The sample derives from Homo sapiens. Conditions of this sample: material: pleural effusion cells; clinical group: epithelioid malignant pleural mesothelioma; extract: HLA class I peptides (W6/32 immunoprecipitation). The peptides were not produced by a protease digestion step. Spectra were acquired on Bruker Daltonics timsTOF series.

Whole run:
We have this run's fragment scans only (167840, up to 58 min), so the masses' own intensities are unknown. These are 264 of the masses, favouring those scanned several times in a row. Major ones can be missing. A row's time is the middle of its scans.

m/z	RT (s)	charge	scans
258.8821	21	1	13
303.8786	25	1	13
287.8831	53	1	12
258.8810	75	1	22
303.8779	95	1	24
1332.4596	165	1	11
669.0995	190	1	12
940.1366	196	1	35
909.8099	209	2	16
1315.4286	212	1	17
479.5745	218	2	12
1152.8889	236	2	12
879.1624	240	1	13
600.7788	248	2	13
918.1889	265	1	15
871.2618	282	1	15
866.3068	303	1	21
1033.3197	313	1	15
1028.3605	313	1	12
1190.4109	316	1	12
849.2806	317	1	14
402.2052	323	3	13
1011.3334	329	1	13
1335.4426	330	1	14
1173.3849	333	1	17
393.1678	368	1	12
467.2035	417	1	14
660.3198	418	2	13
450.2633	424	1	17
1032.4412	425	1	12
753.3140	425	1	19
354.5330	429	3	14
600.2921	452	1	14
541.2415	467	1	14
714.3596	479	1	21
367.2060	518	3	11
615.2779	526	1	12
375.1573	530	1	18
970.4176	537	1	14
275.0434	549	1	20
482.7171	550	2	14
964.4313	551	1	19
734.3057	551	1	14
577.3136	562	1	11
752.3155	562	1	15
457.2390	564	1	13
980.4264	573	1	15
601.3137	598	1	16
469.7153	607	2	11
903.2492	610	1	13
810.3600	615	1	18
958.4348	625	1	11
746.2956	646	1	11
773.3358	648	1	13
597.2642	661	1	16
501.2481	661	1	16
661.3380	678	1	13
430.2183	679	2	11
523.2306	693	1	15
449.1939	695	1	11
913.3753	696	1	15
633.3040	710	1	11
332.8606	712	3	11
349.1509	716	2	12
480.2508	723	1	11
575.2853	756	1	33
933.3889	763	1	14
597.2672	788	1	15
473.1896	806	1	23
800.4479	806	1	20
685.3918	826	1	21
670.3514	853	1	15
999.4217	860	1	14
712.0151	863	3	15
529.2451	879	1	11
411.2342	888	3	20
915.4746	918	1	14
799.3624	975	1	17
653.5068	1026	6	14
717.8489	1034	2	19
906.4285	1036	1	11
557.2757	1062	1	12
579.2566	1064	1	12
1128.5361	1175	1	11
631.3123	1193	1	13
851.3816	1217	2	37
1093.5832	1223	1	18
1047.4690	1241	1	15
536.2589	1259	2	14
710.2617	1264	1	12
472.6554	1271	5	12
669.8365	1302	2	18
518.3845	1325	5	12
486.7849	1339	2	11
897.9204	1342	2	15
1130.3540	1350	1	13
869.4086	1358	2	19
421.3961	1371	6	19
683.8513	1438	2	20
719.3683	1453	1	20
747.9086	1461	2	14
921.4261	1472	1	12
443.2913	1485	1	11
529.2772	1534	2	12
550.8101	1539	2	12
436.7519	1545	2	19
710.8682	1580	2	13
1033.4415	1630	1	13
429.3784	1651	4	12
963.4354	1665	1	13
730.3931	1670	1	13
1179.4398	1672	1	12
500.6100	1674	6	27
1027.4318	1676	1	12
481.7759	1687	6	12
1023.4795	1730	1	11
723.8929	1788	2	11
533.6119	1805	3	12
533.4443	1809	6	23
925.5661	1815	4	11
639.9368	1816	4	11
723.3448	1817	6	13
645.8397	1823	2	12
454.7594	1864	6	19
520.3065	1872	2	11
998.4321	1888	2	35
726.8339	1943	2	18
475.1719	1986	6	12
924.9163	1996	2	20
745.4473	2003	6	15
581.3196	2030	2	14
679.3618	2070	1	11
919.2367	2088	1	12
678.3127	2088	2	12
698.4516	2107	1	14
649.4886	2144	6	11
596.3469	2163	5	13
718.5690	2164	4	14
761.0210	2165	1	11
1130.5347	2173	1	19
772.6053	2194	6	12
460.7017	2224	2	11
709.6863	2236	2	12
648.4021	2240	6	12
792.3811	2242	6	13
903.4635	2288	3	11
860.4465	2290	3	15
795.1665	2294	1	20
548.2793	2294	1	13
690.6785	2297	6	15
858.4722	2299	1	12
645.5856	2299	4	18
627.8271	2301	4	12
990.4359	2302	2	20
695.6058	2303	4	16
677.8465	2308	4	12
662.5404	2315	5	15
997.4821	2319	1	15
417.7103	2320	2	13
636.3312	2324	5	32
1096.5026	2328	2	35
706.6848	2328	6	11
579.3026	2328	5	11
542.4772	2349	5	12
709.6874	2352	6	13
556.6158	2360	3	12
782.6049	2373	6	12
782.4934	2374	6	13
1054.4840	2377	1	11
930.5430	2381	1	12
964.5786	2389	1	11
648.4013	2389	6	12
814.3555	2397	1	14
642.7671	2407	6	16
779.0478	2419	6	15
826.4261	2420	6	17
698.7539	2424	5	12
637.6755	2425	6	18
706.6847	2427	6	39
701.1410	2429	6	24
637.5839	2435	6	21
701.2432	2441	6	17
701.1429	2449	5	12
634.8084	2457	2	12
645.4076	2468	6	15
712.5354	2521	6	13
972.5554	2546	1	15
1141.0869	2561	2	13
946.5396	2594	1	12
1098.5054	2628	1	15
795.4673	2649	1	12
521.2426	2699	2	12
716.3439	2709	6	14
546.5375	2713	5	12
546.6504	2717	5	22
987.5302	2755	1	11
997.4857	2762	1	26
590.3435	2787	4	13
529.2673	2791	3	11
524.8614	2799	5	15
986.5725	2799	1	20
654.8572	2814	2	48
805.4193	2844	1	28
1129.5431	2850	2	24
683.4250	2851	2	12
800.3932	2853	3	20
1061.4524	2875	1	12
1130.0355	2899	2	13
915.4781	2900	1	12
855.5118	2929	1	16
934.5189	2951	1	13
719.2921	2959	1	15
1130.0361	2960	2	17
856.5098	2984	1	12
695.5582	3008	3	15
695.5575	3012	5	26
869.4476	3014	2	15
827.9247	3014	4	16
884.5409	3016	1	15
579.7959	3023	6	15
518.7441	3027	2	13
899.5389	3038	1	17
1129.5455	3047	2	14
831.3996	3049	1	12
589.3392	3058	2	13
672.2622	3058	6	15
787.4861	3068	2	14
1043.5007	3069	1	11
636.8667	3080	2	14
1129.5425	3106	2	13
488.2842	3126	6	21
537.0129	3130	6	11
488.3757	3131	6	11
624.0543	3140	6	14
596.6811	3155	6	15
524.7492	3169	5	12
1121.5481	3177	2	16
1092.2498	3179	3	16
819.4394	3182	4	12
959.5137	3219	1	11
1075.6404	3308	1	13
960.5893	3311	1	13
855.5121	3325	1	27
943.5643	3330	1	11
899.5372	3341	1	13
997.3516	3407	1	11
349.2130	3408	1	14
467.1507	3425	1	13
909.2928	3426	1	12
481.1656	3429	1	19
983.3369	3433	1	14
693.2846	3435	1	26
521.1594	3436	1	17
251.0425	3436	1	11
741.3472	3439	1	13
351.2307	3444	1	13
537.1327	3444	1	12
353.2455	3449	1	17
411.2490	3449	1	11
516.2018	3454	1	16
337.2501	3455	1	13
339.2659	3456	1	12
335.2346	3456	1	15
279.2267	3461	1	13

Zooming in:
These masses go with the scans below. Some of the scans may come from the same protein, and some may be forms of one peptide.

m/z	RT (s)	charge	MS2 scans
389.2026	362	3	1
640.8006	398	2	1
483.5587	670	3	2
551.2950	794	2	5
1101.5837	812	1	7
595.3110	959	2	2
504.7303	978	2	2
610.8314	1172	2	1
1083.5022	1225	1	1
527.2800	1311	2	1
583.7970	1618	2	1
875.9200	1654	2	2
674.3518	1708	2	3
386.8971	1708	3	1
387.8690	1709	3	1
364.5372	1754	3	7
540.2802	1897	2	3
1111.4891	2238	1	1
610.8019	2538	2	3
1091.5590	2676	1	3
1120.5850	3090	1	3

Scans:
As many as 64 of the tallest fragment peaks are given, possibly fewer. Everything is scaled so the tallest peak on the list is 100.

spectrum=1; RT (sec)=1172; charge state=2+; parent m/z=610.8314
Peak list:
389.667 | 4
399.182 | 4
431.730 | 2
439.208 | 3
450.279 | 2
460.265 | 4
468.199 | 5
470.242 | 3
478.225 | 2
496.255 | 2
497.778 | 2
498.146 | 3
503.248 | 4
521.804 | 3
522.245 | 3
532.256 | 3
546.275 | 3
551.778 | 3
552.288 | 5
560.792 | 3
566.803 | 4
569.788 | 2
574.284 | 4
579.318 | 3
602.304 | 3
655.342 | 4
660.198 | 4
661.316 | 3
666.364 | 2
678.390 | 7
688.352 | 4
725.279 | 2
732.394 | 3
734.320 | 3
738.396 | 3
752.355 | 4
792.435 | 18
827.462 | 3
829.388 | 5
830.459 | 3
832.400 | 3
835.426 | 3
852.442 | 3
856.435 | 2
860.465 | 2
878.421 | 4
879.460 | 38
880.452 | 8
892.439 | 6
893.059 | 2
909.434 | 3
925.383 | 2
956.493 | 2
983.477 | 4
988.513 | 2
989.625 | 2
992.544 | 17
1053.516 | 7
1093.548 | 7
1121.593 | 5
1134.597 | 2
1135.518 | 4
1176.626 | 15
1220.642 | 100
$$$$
Fragment matches: 450.28 = y(3), 678.39 = y(5), 792.44 = y(6), 879.46 = y(7), 992.54 = y(8), 1121.59 = y(9), 431.73 = y(7)-NH3 2+, 552.29 = y(9)-H2O 2+, 1220.64 = p, 880.45 = y(7) 13C
Candidate: VEISNEVRKF (confidence 99%)
From: Nucleolar transcription factor 1 (UBTF, P17480)

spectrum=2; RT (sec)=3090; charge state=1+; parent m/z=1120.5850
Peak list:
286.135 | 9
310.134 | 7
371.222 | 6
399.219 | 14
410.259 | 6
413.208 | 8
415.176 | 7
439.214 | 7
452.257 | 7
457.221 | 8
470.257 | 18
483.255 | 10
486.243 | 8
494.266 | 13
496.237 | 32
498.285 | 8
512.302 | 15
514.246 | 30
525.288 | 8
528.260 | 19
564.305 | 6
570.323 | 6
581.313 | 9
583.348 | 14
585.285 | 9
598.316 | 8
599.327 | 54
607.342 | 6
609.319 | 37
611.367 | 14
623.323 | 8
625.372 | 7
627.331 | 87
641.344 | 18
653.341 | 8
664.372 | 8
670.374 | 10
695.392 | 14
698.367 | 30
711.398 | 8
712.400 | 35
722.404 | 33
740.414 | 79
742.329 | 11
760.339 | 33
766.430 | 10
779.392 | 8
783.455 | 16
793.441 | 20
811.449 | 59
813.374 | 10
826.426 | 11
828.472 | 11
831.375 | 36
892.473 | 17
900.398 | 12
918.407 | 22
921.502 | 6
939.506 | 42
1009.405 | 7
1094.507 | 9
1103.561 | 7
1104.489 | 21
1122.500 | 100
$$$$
Fragment matches: 310.13 = y(2), 494.27 = y(4), 607.34 = y(5), 664.37 = y(6), 779.39 = y(7), 892.47 = y(8), 457.22 = b(4), 514.25 = b(5), 627.33 = b(6), 740.41 = b(7), 811.45 = b(8), 939.51 = b(9), 496.24 = b(5)-H2O, 609.32 = b(6)-H2O, 722.40 = b(7)-H2O, 793.44 = b(8)-H2O, 921.50 = b(9)-H2O, 599.33 = a(6), 783.46 = a(8), 1103.56 = p-NH3, 286.14 = internal-LDG, 399.22 = internal-LDGL
Candidate: EVLDGLLAQY (confidence 99%)
From: Insulin-like growth factor 2 mRNA-binding protein 2 (IGF2BP2, Q9Y6M1)

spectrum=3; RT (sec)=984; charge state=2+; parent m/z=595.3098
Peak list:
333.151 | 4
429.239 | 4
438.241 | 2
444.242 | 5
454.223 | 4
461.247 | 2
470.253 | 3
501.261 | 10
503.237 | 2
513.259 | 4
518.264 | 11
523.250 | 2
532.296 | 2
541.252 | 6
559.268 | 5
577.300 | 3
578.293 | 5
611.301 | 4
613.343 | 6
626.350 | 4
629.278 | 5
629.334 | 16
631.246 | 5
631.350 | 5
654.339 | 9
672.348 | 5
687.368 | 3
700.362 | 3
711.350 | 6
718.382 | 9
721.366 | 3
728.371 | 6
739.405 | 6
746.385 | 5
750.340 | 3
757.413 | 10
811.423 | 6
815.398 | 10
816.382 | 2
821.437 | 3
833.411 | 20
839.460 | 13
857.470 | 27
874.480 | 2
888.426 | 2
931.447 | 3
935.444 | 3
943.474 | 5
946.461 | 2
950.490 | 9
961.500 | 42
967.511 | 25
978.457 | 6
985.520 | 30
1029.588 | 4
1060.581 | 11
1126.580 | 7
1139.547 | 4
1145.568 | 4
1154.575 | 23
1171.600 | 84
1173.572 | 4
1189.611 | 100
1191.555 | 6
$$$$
Fragment matches: 333.15 = y(2), 461.25 = y(3), 518.26 = y(4), 631.35 = y(5), 718.38 = y(6), 833.41 = y(7), 961.50 = y(8), 1060.58 = y(9), 559.27 = b(5), 672.35 = b(6), 857.47 = b(8), 429.24 = b(8) 2+, 985.52 = b(9), 700.36 = y(6)-H2O, 815.40 = y(7)-H2O, 816.38 = y(7)-NH3, 943.47 = y(8)-H2O, 454.22 = b(4)-H2O, 541.25 = b(5)-H2O, 654.34 = b(6)-H2O, 711.35 = b(7)-H2O, 839.46 = b(8)-H2O, 967.51 = b(9)-H2O, 1189.61 = p, 444.24 = internal-KDSL
Candidate: EVKDSLGKQW (confidence 99%)
From: Nucleolar transcription factor 1 (UBTF, P17480)

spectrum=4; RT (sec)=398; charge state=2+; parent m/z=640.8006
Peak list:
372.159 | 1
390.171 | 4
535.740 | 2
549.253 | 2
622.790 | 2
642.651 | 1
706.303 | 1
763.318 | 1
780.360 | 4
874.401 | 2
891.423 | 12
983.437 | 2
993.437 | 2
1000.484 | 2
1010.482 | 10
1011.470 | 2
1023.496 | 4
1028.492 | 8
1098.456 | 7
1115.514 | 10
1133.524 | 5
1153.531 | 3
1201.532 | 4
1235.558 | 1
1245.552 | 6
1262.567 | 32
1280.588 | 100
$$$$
Fragment matches: 390.17 = y(3), 1023.50 = y(8), 706.30 = b(5), 763.32 = b(6), 891.42 = b(7), 1028.49 = b(8), 1115.51 = b(9), 372.16 = y(3)-H2O, 874.40 = b(7)-NH3, 1010.48 = b(8)-H2O, 1011.47 = b(8)-NH3, 1098.46 = b(9)-NH3, 549.25 = b(9)-H2O 2+, 1000.48 = a(8), 1280.59 = p
Candidate: QEYREGKHSF (confidence 99%)
From: Procathepsin L (CTSL, P07711) (or a close relative)

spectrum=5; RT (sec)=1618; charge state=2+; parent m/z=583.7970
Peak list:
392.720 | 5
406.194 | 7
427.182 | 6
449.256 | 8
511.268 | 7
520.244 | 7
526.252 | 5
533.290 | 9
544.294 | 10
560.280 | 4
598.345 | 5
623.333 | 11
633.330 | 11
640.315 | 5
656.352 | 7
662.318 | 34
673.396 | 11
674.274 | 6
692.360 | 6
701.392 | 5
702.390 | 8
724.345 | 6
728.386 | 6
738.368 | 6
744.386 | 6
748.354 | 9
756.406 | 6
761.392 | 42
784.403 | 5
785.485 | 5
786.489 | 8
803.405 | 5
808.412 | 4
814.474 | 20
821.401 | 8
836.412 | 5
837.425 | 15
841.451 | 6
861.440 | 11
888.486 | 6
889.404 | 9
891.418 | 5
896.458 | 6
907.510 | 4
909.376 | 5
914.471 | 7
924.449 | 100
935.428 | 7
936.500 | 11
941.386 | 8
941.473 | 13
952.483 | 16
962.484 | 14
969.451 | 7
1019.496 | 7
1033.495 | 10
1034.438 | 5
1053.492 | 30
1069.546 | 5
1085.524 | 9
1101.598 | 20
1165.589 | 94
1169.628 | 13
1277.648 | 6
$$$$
Fragment matches: 662.32 = y(5), 761.39 = y(6), 924.45 = y(7), 1053.49 = y(8), 406.19 = b(3), 861.44 = b(7), 962.48 = b(8)
Candidate: LEYVERATW (confidence 98%)
From: Cullin-2 (CUL2, Q13617)

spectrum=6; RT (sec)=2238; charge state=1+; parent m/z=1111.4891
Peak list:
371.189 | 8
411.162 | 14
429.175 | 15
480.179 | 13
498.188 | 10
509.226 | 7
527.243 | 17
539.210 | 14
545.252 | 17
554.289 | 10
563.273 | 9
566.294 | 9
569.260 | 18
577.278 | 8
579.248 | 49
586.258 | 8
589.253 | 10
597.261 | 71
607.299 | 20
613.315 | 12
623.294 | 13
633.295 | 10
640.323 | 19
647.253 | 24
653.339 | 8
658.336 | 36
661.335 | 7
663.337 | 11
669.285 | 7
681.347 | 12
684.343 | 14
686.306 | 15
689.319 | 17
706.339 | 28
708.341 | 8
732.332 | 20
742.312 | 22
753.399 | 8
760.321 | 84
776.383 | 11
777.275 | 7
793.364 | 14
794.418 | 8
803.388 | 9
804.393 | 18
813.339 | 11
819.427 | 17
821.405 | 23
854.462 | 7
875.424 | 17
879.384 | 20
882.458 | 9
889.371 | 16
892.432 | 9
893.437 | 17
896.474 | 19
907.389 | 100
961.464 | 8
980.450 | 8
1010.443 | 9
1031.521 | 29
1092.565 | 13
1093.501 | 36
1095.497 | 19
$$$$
Fragment matches: 1010.44 = y(8), 411.16 = b(4), 498.19 = b(5), 597.26 = b(6), 760.32 = b(7), 907.39 = b(8), 480.18 = b(5)-H2O, 579.25 = b(6)-H2O, 742.31 = b(7)-H2O, 889.37 = b(8)-H2O, 569.26 = a(6), 732.33 = a(7), 879.38 = a(8)
Candidate: THDGSVYFW (confidence 90%)
From: WD repeat and SOCS box-containing protein 1 (WSB1, Q9Y6I7)

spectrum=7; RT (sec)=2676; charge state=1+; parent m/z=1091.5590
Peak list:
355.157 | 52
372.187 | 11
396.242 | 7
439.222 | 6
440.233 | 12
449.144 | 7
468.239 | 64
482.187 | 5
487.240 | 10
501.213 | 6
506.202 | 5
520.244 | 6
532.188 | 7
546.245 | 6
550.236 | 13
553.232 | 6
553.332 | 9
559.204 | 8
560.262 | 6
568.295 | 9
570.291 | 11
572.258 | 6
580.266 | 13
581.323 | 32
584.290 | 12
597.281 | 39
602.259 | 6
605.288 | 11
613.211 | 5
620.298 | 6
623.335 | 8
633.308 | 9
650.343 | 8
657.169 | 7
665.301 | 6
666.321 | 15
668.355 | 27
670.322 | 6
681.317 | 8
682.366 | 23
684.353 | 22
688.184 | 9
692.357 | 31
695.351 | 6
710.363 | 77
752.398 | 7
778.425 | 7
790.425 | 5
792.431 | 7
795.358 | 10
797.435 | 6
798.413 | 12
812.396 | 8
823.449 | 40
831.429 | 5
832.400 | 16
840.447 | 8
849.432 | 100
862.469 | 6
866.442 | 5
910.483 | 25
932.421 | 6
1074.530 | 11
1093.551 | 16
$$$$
Fragment matches: 623.34 = y(5), 849.43 = y(7), 597.28 = b(5), 710.36 = b(6), 823.45 = b(7), 910.48 = b(8), 831.43 = y(7)-H2O, 832.40 = y(7)-NH3, 580.27 = b(5)-NH3, 692.36 = b(6)-H2O, 682.37 = a(6), 1074.53 = p-NH3, 355.16 = internal-PEQ, 468.24 = internal-IPEQ, 581.32 = internal-PEQLL, 668.36 = internal-PEQLLS
Candidate: EIPEQLLSY (confidence 98%)
From: Copine-9 (CPNE9, Q8IYJ1)

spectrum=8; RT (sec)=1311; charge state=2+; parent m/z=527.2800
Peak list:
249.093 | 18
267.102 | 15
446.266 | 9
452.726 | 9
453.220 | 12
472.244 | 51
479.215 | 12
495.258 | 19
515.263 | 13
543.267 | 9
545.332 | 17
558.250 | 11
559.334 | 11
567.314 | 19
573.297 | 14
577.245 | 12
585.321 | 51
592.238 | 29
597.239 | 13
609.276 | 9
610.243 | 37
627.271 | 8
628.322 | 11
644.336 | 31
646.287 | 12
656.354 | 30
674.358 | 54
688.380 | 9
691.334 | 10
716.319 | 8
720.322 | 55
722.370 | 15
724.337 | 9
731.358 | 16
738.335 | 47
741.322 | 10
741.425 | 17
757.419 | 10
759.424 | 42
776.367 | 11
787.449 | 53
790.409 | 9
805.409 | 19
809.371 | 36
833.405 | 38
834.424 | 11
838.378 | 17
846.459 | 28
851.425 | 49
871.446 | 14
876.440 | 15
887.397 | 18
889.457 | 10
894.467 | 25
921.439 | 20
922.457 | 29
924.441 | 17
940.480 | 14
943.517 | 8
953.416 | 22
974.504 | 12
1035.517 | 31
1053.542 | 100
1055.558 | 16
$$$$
Fragment matches: 559.33 = y(5), 674.36 = y(6), 787.45 = y(7), 267.10 = b(2), 610.24 = b(5), 738.34 = b(6), 851.43 = b(7), 922.46 = b(8), 656.35 = y(6)-H2O, 249.09 = b(2)-H2O, 592.24 = b(5)-H2O, 720.32 = b(6)-H2O, 833.41 = b(7)-H2O, 452.73 = b(8)-H2O 2+, 453.22 = b(8)-NH3 2+, 894.47 = a(8), 1053.54 = p
Candidate: EHIDDKIAL (confidence 99%)
From: ATPase PAAT (PAAT, Q9H8K7)

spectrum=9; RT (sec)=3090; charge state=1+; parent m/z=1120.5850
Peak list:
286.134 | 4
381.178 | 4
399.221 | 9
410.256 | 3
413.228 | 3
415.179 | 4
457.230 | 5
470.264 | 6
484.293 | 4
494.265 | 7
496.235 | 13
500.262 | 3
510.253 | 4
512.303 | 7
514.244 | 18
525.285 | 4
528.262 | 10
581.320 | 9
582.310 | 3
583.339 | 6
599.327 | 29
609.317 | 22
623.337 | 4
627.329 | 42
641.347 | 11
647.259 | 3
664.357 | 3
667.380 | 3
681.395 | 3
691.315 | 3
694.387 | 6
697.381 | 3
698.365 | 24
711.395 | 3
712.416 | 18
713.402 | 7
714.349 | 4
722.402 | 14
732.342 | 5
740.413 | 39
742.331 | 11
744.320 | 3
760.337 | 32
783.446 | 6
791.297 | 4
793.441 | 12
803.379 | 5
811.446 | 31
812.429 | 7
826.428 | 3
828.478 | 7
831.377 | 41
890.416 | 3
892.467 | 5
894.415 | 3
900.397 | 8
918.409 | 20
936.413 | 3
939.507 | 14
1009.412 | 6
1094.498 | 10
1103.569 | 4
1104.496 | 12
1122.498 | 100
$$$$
The same precursor as scan 2 and at about the same time. The peaks in common include that scan's b(5), b(6), b(7), b(8), b(9), y(4), y(6) and y(8).
Fragment matches: 381.18 = y(3), 494.27 = y(4), 664.36 = y(6), 892.47 = y(8), 457.23 = b(4), 514.24 = b(5), 627.33 = b(6), 740.41 = b(7), 811.45 = b(8), 939.51 = b(9), 496.24 = b(5)-H2O, 609.32 = b(6)-H2O, 722.40 = b(7)-H2O, 793.44 = b(8)-H2O, 599.33 = a(6), 712.42 = a(7), 783.45 = a(8), 1103.57 = p-NH3, 286.13 = internal-LDG, 399.22 = internal-LDGL
Candidate: EVLDGLLAQY (confidence 99%)
From: Insulin-like growth factor 2 mRNA-binding protein 2 (IGF2BP2, Q9Y6M1)

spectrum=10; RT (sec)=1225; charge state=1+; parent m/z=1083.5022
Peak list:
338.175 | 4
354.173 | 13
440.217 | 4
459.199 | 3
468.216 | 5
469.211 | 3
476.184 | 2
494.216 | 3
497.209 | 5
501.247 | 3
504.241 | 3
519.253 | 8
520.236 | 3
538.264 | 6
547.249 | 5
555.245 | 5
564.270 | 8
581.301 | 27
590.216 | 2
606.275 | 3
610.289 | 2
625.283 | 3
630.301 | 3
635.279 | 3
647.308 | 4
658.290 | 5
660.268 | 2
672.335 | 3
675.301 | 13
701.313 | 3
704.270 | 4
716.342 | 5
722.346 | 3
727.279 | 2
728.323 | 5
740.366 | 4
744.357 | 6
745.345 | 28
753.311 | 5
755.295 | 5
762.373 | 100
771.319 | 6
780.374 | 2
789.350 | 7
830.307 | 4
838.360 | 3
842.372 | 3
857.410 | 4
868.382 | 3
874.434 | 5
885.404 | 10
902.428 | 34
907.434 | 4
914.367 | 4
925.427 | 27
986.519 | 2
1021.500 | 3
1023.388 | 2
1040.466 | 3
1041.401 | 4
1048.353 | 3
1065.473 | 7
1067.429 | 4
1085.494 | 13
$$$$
Fragment matches: 762.37 = y(6), 925.43 = y(7), 547.25 = b(5), 675.30 = b(6), 789.35 = b(7), 902.43 = b(8), 519.25 = y(4)-H2O, 520.24 = y(4)-NH3, 745.35 = y(6)-NH3, 658.29 = b(6)-NH3, 771.32 = b(7)-H2O, 885.40 = b(8)-NH3, 647.31 = a(6), 874.43 = a(8), 1065.47 = p-H2O, 354.17 = internal-PQQ, 468.22 = internal-PQQN, 581.30 = internal-PQQNL, 469.21 = internal-PQQN 13C
Candidate: SAYPQQNLY (confidence 99%)
From: Protein FAM168A (FAM168A, Q92567)

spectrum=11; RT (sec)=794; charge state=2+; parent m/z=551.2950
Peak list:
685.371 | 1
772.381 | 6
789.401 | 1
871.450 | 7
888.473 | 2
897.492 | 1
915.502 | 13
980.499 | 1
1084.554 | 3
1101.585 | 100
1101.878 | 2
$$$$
Fragment matches: 789.40 = y(7), 888.47 = y(8), 897.49 = b(9), 772.38 = y(7)-NH3, 871.45 = y(8)-NH3, 1101.59 = p
Candidate: NVVGGRRSAW (confidence 90%)
From: 14-3-3 protein theta (YWHAQ, P27348)

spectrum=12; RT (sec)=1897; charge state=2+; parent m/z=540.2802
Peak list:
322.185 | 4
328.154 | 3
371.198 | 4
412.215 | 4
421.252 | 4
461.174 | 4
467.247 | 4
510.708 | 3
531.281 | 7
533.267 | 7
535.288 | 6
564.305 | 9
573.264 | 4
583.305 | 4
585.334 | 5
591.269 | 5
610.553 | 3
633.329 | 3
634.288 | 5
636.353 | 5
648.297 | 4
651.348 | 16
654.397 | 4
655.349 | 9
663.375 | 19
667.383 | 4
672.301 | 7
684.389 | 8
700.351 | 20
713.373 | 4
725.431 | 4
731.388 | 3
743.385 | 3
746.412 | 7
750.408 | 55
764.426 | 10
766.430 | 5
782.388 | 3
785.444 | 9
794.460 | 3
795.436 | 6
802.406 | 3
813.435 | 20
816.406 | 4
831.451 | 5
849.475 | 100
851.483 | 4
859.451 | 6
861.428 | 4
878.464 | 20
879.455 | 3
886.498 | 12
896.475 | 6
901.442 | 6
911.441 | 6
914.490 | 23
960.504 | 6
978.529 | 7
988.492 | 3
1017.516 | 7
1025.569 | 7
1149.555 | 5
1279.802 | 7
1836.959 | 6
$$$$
Fragment matches: 651.35 = y(5), 750.41 = y(6), 849.48 = y(7), 978.53 = y(8), 585.33 = b(5), 700.35 = b(6), 813.44 = b(7), 914.49 = b(8), 633.33 = y(5)-H2O, 831.45 = y(7)-H2O, 960.50 = y(8)-H2O, 795.44 = b(7)-H2O, 896.48 = b(8)-H2O, 785.44 = a(7), 886.50 = a(8), 531.28 = p-H2O 2+, 371.20 = internal-VRD
Candidate: TEVVRDLTF (confidence 90%)
From: WD repeat and SOCS box-containing protein 1 (WSB1, Q9Y6I7)

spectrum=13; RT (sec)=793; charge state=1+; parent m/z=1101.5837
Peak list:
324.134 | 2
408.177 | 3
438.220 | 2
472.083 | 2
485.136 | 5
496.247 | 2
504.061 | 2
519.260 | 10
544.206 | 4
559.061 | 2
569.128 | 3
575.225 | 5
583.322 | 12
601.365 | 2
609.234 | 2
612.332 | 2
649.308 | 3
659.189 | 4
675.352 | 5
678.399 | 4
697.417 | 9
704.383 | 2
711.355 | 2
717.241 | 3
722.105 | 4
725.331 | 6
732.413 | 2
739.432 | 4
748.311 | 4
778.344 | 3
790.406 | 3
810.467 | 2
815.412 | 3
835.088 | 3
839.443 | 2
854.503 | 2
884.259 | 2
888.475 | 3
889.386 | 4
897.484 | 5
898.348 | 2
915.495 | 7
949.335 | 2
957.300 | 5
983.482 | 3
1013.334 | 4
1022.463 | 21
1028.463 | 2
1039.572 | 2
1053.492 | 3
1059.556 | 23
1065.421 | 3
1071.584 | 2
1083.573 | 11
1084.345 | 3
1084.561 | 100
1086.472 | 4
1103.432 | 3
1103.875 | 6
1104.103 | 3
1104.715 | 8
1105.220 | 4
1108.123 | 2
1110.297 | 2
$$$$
Fragment matches: 519.26 = y(4), 675.35 = y(5), 732.41 = y(6), 888.48 = y(8), 583.32 = b(6), 739.43 = b(7), 897.48 = b(9), 1083.57 = p-H2O, 1084.56 = p-NH3
Candidate: NVVGGRRSAW (confidence 99%)
From: 14-3-3 protein theta (YWHAQ, P27348)

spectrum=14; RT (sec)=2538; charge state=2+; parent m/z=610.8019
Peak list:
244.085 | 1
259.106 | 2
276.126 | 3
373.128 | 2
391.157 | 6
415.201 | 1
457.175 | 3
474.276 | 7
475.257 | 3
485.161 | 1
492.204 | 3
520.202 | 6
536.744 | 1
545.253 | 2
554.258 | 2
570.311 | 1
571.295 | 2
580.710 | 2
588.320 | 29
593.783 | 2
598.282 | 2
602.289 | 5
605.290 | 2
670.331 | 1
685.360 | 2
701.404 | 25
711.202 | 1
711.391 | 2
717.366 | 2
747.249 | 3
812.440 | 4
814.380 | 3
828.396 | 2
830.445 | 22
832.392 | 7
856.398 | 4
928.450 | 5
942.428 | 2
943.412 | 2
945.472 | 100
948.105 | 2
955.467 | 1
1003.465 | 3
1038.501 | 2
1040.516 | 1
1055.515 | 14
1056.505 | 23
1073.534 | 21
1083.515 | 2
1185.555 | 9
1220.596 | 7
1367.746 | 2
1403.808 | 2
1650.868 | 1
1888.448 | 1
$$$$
Fragment matches: 474.28 = y(3), 588.32 = y(4), 701.40 = y(5), 830.45 = y(6), 945.47 = y(7), 1073.53 = y(8), 391.16 = b(3), 520.20 = b(4), 545.25 = b(8) 2+, 570.31 = y(4)-H2O, 571.30 = y(4)-NH3, 812.44 = y(6)-H2O, 928.45 = y(7)-NH3, 1055.52 = y(8)-H2O, 1056.51 = y(8)-NH3, 259.11 = b(2)-NH3, 536.74 = b(8)-NH3 2+, 492.20 = a(4), 602.29 = p-NH3 2+, 1220.60 = p, 373.13 = internal-QDE
Candidate: FQDEINWRL (confidence 99%)
From: Ubiquitin carboxyl-terminal hydrolase 11 (USP11, P51784)

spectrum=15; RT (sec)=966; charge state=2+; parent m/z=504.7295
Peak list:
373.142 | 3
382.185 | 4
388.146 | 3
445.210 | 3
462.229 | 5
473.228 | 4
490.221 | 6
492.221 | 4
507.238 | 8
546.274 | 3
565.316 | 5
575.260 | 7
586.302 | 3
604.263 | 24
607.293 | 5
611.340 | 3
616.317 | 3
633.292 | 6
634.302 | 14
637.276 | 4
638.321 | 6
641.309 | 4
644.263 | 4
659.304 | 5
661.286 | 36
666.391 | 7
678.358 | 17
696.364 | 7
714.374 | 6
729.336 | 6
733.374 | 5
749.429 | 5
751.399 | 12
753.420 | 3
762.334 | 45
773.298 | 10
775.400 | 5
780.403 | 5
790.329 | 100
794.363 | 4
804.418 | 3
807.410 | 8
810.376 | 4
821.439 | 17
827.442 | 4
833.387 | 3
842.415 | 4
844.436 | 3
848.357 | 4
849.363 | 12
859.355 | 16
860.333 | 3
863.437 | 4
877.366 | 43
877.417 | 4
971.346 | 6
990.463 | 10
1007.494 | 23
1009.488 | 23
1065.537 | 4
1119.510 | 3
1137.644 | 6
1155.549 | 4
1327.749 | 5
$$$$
Fragment matches: 877.42 = y(8), 490.22 = b(4), 604.26 = b(5), 661.29 = b(6), 790.33 = b(7), 877.37 = b(8), 644.26 = b(6)-NH3, 773.30 = b(7)-NH3, 859.36 = b(8)-H2O, 860.33 = b(8)-NH3, 462.23 = a(4), 633.29 = a(6), 762.33 = a(7), 849.36 = a(8), 388.15 = internal-NGES, 473.23 = internal-RAMN
Candidate: MRAMNGESL (confidence 99%)
From: RNA-binding protein 3 (RBM3, P98179)

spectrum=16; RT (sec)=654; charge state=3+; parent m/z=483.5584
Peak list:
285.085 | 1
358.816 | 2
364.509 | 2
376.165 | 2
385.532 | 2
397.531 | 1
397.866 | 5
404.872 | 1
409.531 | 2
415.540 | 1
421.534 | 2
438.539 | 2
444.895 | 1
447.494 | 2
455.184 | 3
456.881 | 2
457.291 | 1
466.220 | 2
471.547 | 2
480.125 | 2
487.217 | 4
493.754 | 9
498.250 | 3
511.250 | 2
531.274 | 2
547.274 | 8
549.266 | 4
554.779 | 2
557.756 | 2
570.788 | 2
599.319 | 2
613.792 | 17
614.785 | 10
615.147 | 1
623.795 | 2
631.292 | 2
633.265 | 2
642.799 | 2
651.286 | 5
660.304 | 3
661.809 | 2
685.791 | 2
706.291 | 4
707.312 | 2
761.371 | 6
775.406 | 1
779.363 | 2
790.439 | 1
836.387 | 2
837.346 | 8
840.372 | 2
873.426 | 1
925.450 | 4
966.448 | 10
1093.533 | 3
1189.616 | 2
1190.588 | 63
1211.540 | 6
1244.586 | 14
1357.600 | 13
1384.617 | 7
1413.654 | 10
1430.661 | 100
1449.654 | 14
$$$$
Fragment matches: 706.29 = y(5), 837.35 = y(6), 1093.53 = y(8), 547.27 = y(8) 2+, 1190.59 = y(9), 397.53 = y(9) 3+, 660.30 = y(10) 2+, 1244.59 = b(10), 466.22 = b(4)-H2O, 613.79 = b(10)-H2O 2+
Candidate: EEPKKMTREDW (confidence 98%)
From: Pre-mRNA-splicing factor SLU7 (SLU7, O95391)

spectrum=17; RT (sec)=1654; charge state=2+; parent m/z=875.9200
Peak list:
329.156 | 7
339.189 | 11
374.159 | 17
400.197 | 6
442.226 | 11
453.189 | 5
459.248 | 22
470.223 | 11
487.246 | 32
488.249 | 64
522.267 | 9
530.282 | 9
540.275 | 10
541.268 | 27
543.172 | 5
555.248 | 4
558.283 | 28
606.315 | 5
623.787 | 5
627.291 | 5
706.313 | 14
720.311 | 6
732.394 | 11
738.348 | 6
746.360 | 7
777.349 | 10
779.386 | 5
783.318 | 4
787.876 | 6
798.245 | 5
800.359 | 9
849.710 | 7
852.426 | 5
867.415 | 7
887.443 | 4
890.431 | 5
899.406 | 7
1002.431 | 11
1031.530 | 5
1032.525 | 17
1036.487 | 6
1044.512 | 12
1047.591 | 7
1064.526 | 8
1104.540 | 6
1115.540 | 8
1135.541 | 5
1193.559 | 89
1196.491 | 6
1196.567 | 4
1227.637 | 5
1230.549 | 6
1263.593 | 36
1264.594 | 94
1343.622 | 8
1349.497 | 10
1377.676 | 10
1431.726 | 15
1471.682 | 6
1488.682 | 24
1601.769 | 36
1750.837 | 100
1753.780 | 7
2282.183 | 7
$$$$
Fragment matches: 488.25 = y(4), 852.43 = y(7), 1193.56 = y(10), 1264.59 = y(11), 1377.68 = y(12), 746.36 = y(13) 2+, 374.16 = b(4), 487.25 = b(5), 558.28 = b(6), 899.41 = b(9), 1036.49 = b(10), 1135.54 = b(11), 1263.59 = b(12), 1488.68 = b(14), 1601.77 = b(15), 787.88 = y(14)-H2O 2+, 470.22 = b(5)-NH3, 540.28 = b(6)-H2O, 541.27 = b(6)-NH3, 623.79 = b(12)-NH3 2+, 1343.62 = b(13)-NH3, 1471.68 = b(14)-NH3, 459.25 = a(5), 530.28 = a(6), 867.42 = p-NH3 2+, 1750.84 = p, 706.31 = internal-PDEHVQ
Candidate: TGTNIAPDEHVQPQLM (confidence 99%)
From: Pre-mRNA-splicing factor SLU7 (SLU7, O95391)

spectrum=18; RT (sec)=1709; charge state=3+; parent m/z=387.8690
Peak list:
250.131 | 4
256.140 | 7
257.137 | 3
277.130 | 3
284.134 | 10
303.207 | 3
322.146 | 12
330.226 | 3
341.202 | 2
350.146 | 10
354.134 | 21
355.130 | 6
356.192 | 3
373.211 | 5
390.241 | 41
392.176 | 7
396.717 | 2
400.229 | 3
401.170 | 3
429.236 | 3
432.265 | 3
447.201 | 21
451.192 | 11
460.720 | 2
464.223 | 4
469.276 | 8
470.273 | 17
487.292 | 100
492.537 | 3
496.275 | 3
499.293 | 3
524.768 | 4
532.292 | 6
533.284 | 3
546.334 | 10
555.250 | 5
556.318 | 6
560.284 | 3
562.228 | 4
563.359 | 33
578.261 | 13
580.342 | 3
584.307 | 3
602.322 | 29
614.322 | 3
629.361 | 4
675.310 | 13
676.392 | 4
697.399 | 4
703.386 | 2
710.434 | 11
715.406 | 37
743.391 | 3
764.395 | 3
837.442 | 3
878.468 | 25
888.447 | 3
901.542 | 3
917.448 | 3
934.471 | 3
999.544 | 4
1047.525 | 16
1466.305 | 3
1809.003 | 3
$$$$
Fragment matches: 390.24 = y(3), 487.29 = y(4), 602.32 = y(5), 715.41 = y(6), 878.47 = y(7), 284.13 = b(2), 447.20 = b(3), 560.28 = b(4), 675.31 = b(5), 470.27 = y(4)-NH3, 584.31 = y(5)-H2O, 697.40 = y(6)-H2O, 1047.53 = y(8)-NH3, 256.14 = a(2), 532.29 = a(4), 350.15 = internal-WY, 392.18 = internal-YID, 578.26 = internal-WYID
Candidate: PWYIDPSKR (confidence 99%)
From: Pre-mRNA-splicing factor SLU7 (SLU7, O95391)

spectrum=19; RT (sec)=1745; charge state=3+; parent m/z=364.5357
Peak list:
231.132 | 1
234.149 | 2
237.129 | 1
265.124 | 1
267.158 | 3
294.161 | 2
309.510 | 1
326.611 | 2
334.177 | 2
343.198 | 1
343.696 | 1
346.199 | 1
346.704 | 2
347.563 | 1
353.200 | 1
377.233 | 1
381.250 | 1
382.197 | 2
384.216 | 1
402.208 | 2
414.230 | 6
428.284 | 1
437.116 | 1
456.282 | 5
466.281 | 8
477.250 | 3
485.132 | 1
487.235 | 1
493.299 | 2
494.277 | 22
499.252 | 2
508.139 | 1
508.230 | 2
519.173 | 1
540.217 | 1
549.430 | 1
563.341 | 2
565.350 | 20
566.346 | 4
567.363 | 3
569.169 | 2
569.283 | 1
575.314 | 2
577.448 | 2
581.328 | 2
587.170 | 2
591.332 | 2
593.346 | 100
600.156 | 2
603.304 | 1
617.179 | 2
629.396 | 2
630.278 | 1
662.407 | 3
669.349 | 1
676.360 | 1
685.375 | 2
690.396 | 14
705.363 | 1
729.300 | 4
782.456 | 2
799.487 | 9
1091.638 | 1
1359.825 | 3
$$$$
Fragment matches: 402.21 = y(3), 294.16 = b(2), 494.28 = b(4), 593.35 = b(5), 690.40 = b(6), 414.23 = b(7) 2+, 477.25 = b(4)-NH3, 353.20 = a(3), 466.28 = a(4), 565.35 = a(5), 662.41 = a(6), 237.13 = internal-HV, 456.28 = internal-RSIV, 566.35 = a(5) 13C
Candidate: HRSIVPHVF (confidence 90%)
From: Ubiquitin carboxyl-terminal hydrolase 11 (USP11, P51784)

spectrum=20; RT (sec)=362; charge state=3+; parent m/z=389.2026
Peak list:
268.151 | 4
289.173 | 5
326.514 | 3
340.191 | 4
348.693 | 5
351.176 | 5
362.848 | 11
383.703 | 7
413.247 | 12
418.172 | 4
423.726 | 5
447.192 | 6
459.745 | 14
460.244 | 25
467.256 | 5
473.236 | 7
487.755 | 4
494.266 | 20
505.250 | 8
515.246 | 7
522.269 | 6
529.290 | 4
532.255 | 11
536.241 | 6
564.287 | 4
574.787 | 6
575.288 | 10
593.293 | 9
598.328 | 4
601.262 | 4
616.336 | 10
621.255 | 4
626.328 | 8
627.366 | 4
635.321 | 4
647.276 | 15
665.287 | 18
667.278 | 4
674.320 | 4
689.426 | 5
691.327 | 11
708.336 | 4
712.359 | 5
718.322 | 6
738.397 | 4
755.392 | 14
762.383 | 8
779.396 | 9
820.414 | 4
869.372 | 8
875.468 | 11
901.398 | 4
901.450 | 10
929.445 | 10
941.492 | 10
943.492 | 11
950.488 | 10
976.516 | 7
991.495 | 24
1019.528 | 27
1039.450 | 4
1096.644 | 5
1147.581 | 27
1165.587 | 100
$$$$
Fragment matches: no assignments
Candidate: no confident match

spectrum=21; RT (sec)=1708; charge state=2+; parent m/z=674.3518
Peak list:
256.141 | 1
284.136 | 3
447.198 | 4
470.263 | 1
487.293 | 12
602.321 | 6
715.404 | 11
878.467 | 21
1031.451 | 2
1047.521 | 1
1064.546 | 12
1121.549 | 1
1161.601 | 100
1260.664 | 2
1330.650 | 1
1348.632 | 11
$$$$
Compared with scan 18, this peptide measures about 186.10 Da heavier. Recurring here: scan 18's y(4), y(5), y(6) and y(7).
Fragment matches: 487.29 = y(4), 602.32 = y(5), 715.40 = y(6), 878.47 = y(7), 1064.55 = y(8), 1161.60 = y(9), 1260.66 = y(10), 1047.52 = y(8)-NH3, 256.14 = internal-PW-CO, 284.14 = internal-PW, 447.20 = internal-PWY
Candidate: SVPWYIDPSKR (confidence 99%)
From: Pre-mRNA-splicing factor SLU7 (SLU7, O95391)

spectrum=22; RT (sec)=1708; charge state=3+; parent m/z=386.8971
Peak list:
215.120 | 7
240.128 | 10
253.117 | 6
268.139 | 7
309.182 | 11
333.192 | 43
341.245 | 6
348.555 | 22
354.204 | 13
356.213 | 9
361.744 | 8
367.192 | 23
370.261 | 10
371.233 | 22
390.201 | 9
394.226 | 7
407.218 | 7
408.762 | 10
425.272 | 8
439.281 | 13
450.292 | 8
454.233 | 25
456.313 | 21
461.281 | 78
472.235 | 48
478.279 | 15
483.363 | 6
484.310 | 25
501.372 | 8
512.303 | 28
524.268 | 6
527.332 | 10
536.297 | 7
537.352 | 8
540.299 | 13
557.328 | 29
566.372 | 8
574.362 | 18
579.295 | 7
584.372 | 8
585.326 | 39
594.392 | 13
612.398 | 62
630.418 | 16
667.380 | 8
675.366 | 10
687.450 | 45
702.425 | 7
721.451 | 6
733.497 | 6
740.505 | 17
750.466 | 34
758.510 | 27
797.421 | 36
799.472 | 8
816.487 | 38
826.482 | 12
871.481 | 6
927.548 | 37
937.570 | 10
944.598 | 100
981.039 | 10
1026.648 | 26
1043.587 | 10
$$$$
Fragment matches: 333.19 = y(2), 461.28 = y(3), 574.36 = y(4), 687.45 = y(5), 816.49 = y(6), 408.76 = y(6) 2+, 944.60 = y(7), 348.56 = y(8) 3+, 472.24 = b(4), 585.33 = b(5), 826.48 = b(7), 557.33 = y(4)-NH3, 799.47 = y(6)-NH3, 927.55 = y(7)-NH3, 1026.65 = y(8)-NH3, 454.23 = b(4)-H2O, 937.57 = b(8)-NH3, 356.21 = internal-ELI, 483.36 = internal-LIKK, 484.31 = internal-KELI
Candidate: DVKELIKKW (confidence 99%)
From: C-X-C motif chemokine 9 (CXCL9, Q07325)

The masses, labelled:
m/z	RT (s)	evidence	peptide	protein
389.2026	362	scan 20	unknown	-
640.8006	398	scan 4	QEYREGKHSF	CTSL (or a close relative)
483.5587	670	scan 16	EEPKKMTREDW	SLU7
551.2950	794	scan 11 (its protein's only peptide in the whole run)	NVVGGRRSAW	YWHAQ (rests on one peptide)
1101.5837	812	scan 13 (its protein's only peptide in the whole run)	NVVGGRRSAW	YWHAQ (rests on one peptide)
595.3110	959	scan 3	EVKDSLGKQW	UBTF
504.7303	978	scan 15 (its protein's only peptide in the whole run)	MRAMNGESL	RBM3 (rests on one peptide)
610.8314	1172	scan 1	VEISNEVRKF	UBTF
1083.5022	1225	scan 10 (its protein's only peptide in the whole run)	SAYPQQNLY	FAM168A (rests on one peptide)
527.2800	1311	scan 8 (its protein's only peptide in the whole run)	EHIDDKIAL	PAAT (rests on one peptide)
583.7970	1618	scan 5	LEYVERATW	CUL2
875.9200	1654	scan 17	TGTNIAPDEHVQPQLM	SLU7
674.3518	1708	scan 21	SVPWYIDPSKR	SLU7
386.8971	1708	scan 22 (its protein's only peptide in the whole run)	DVKELIKKW	CXCL9 (rests on one peptide)
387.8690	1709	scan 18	PWYIDPSKR	SLU7
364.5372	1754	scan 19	HRSIVPHVF	USP11
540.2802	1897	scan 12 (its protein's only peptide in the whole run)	TEVVRDLTF	WSB1 (rests on one peptide)
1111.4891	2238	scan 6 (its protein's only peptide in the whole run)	THDGSVYFW	WSB1 (rests on one peptide)
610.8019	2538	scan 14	FQDEINWRL	USP11
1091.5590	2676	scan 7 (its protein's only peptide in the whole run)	EIPEQLLSY	CPNE9 (rests on one peptide)
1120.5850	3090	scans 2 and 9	EVLDGLLAQY	IGF2BP2

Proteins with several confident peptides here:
- Scans 1 and 3: 2 peptides of Nucleolar transcription factor 1 (UBTF, P17480). These scans cover residues 73-82 and 225-234 of its 764 residues.
- Scans 6 and 12: 2 peptides of WD repeat and SOCS box-containing protein 1 (WSB1, Q9Y6I7). These scans cover residues 170-178 and 370-378 of its 421 residues.
- Scans 14 and 19: 2 peptides of Ubiquitin carboxyl-terminal hydrolase 11 (USP11, P51784). These scans cover residues 137-145 and 374-382 of its 963 residues.
- Scans 16, 17, 18 and 21: 4 peptides of Pre-mRNA-splicing factor SLU7 (SLU7, O95391). These scans cover residues 23-33, 69-79 and 145-160 of its 586 residues.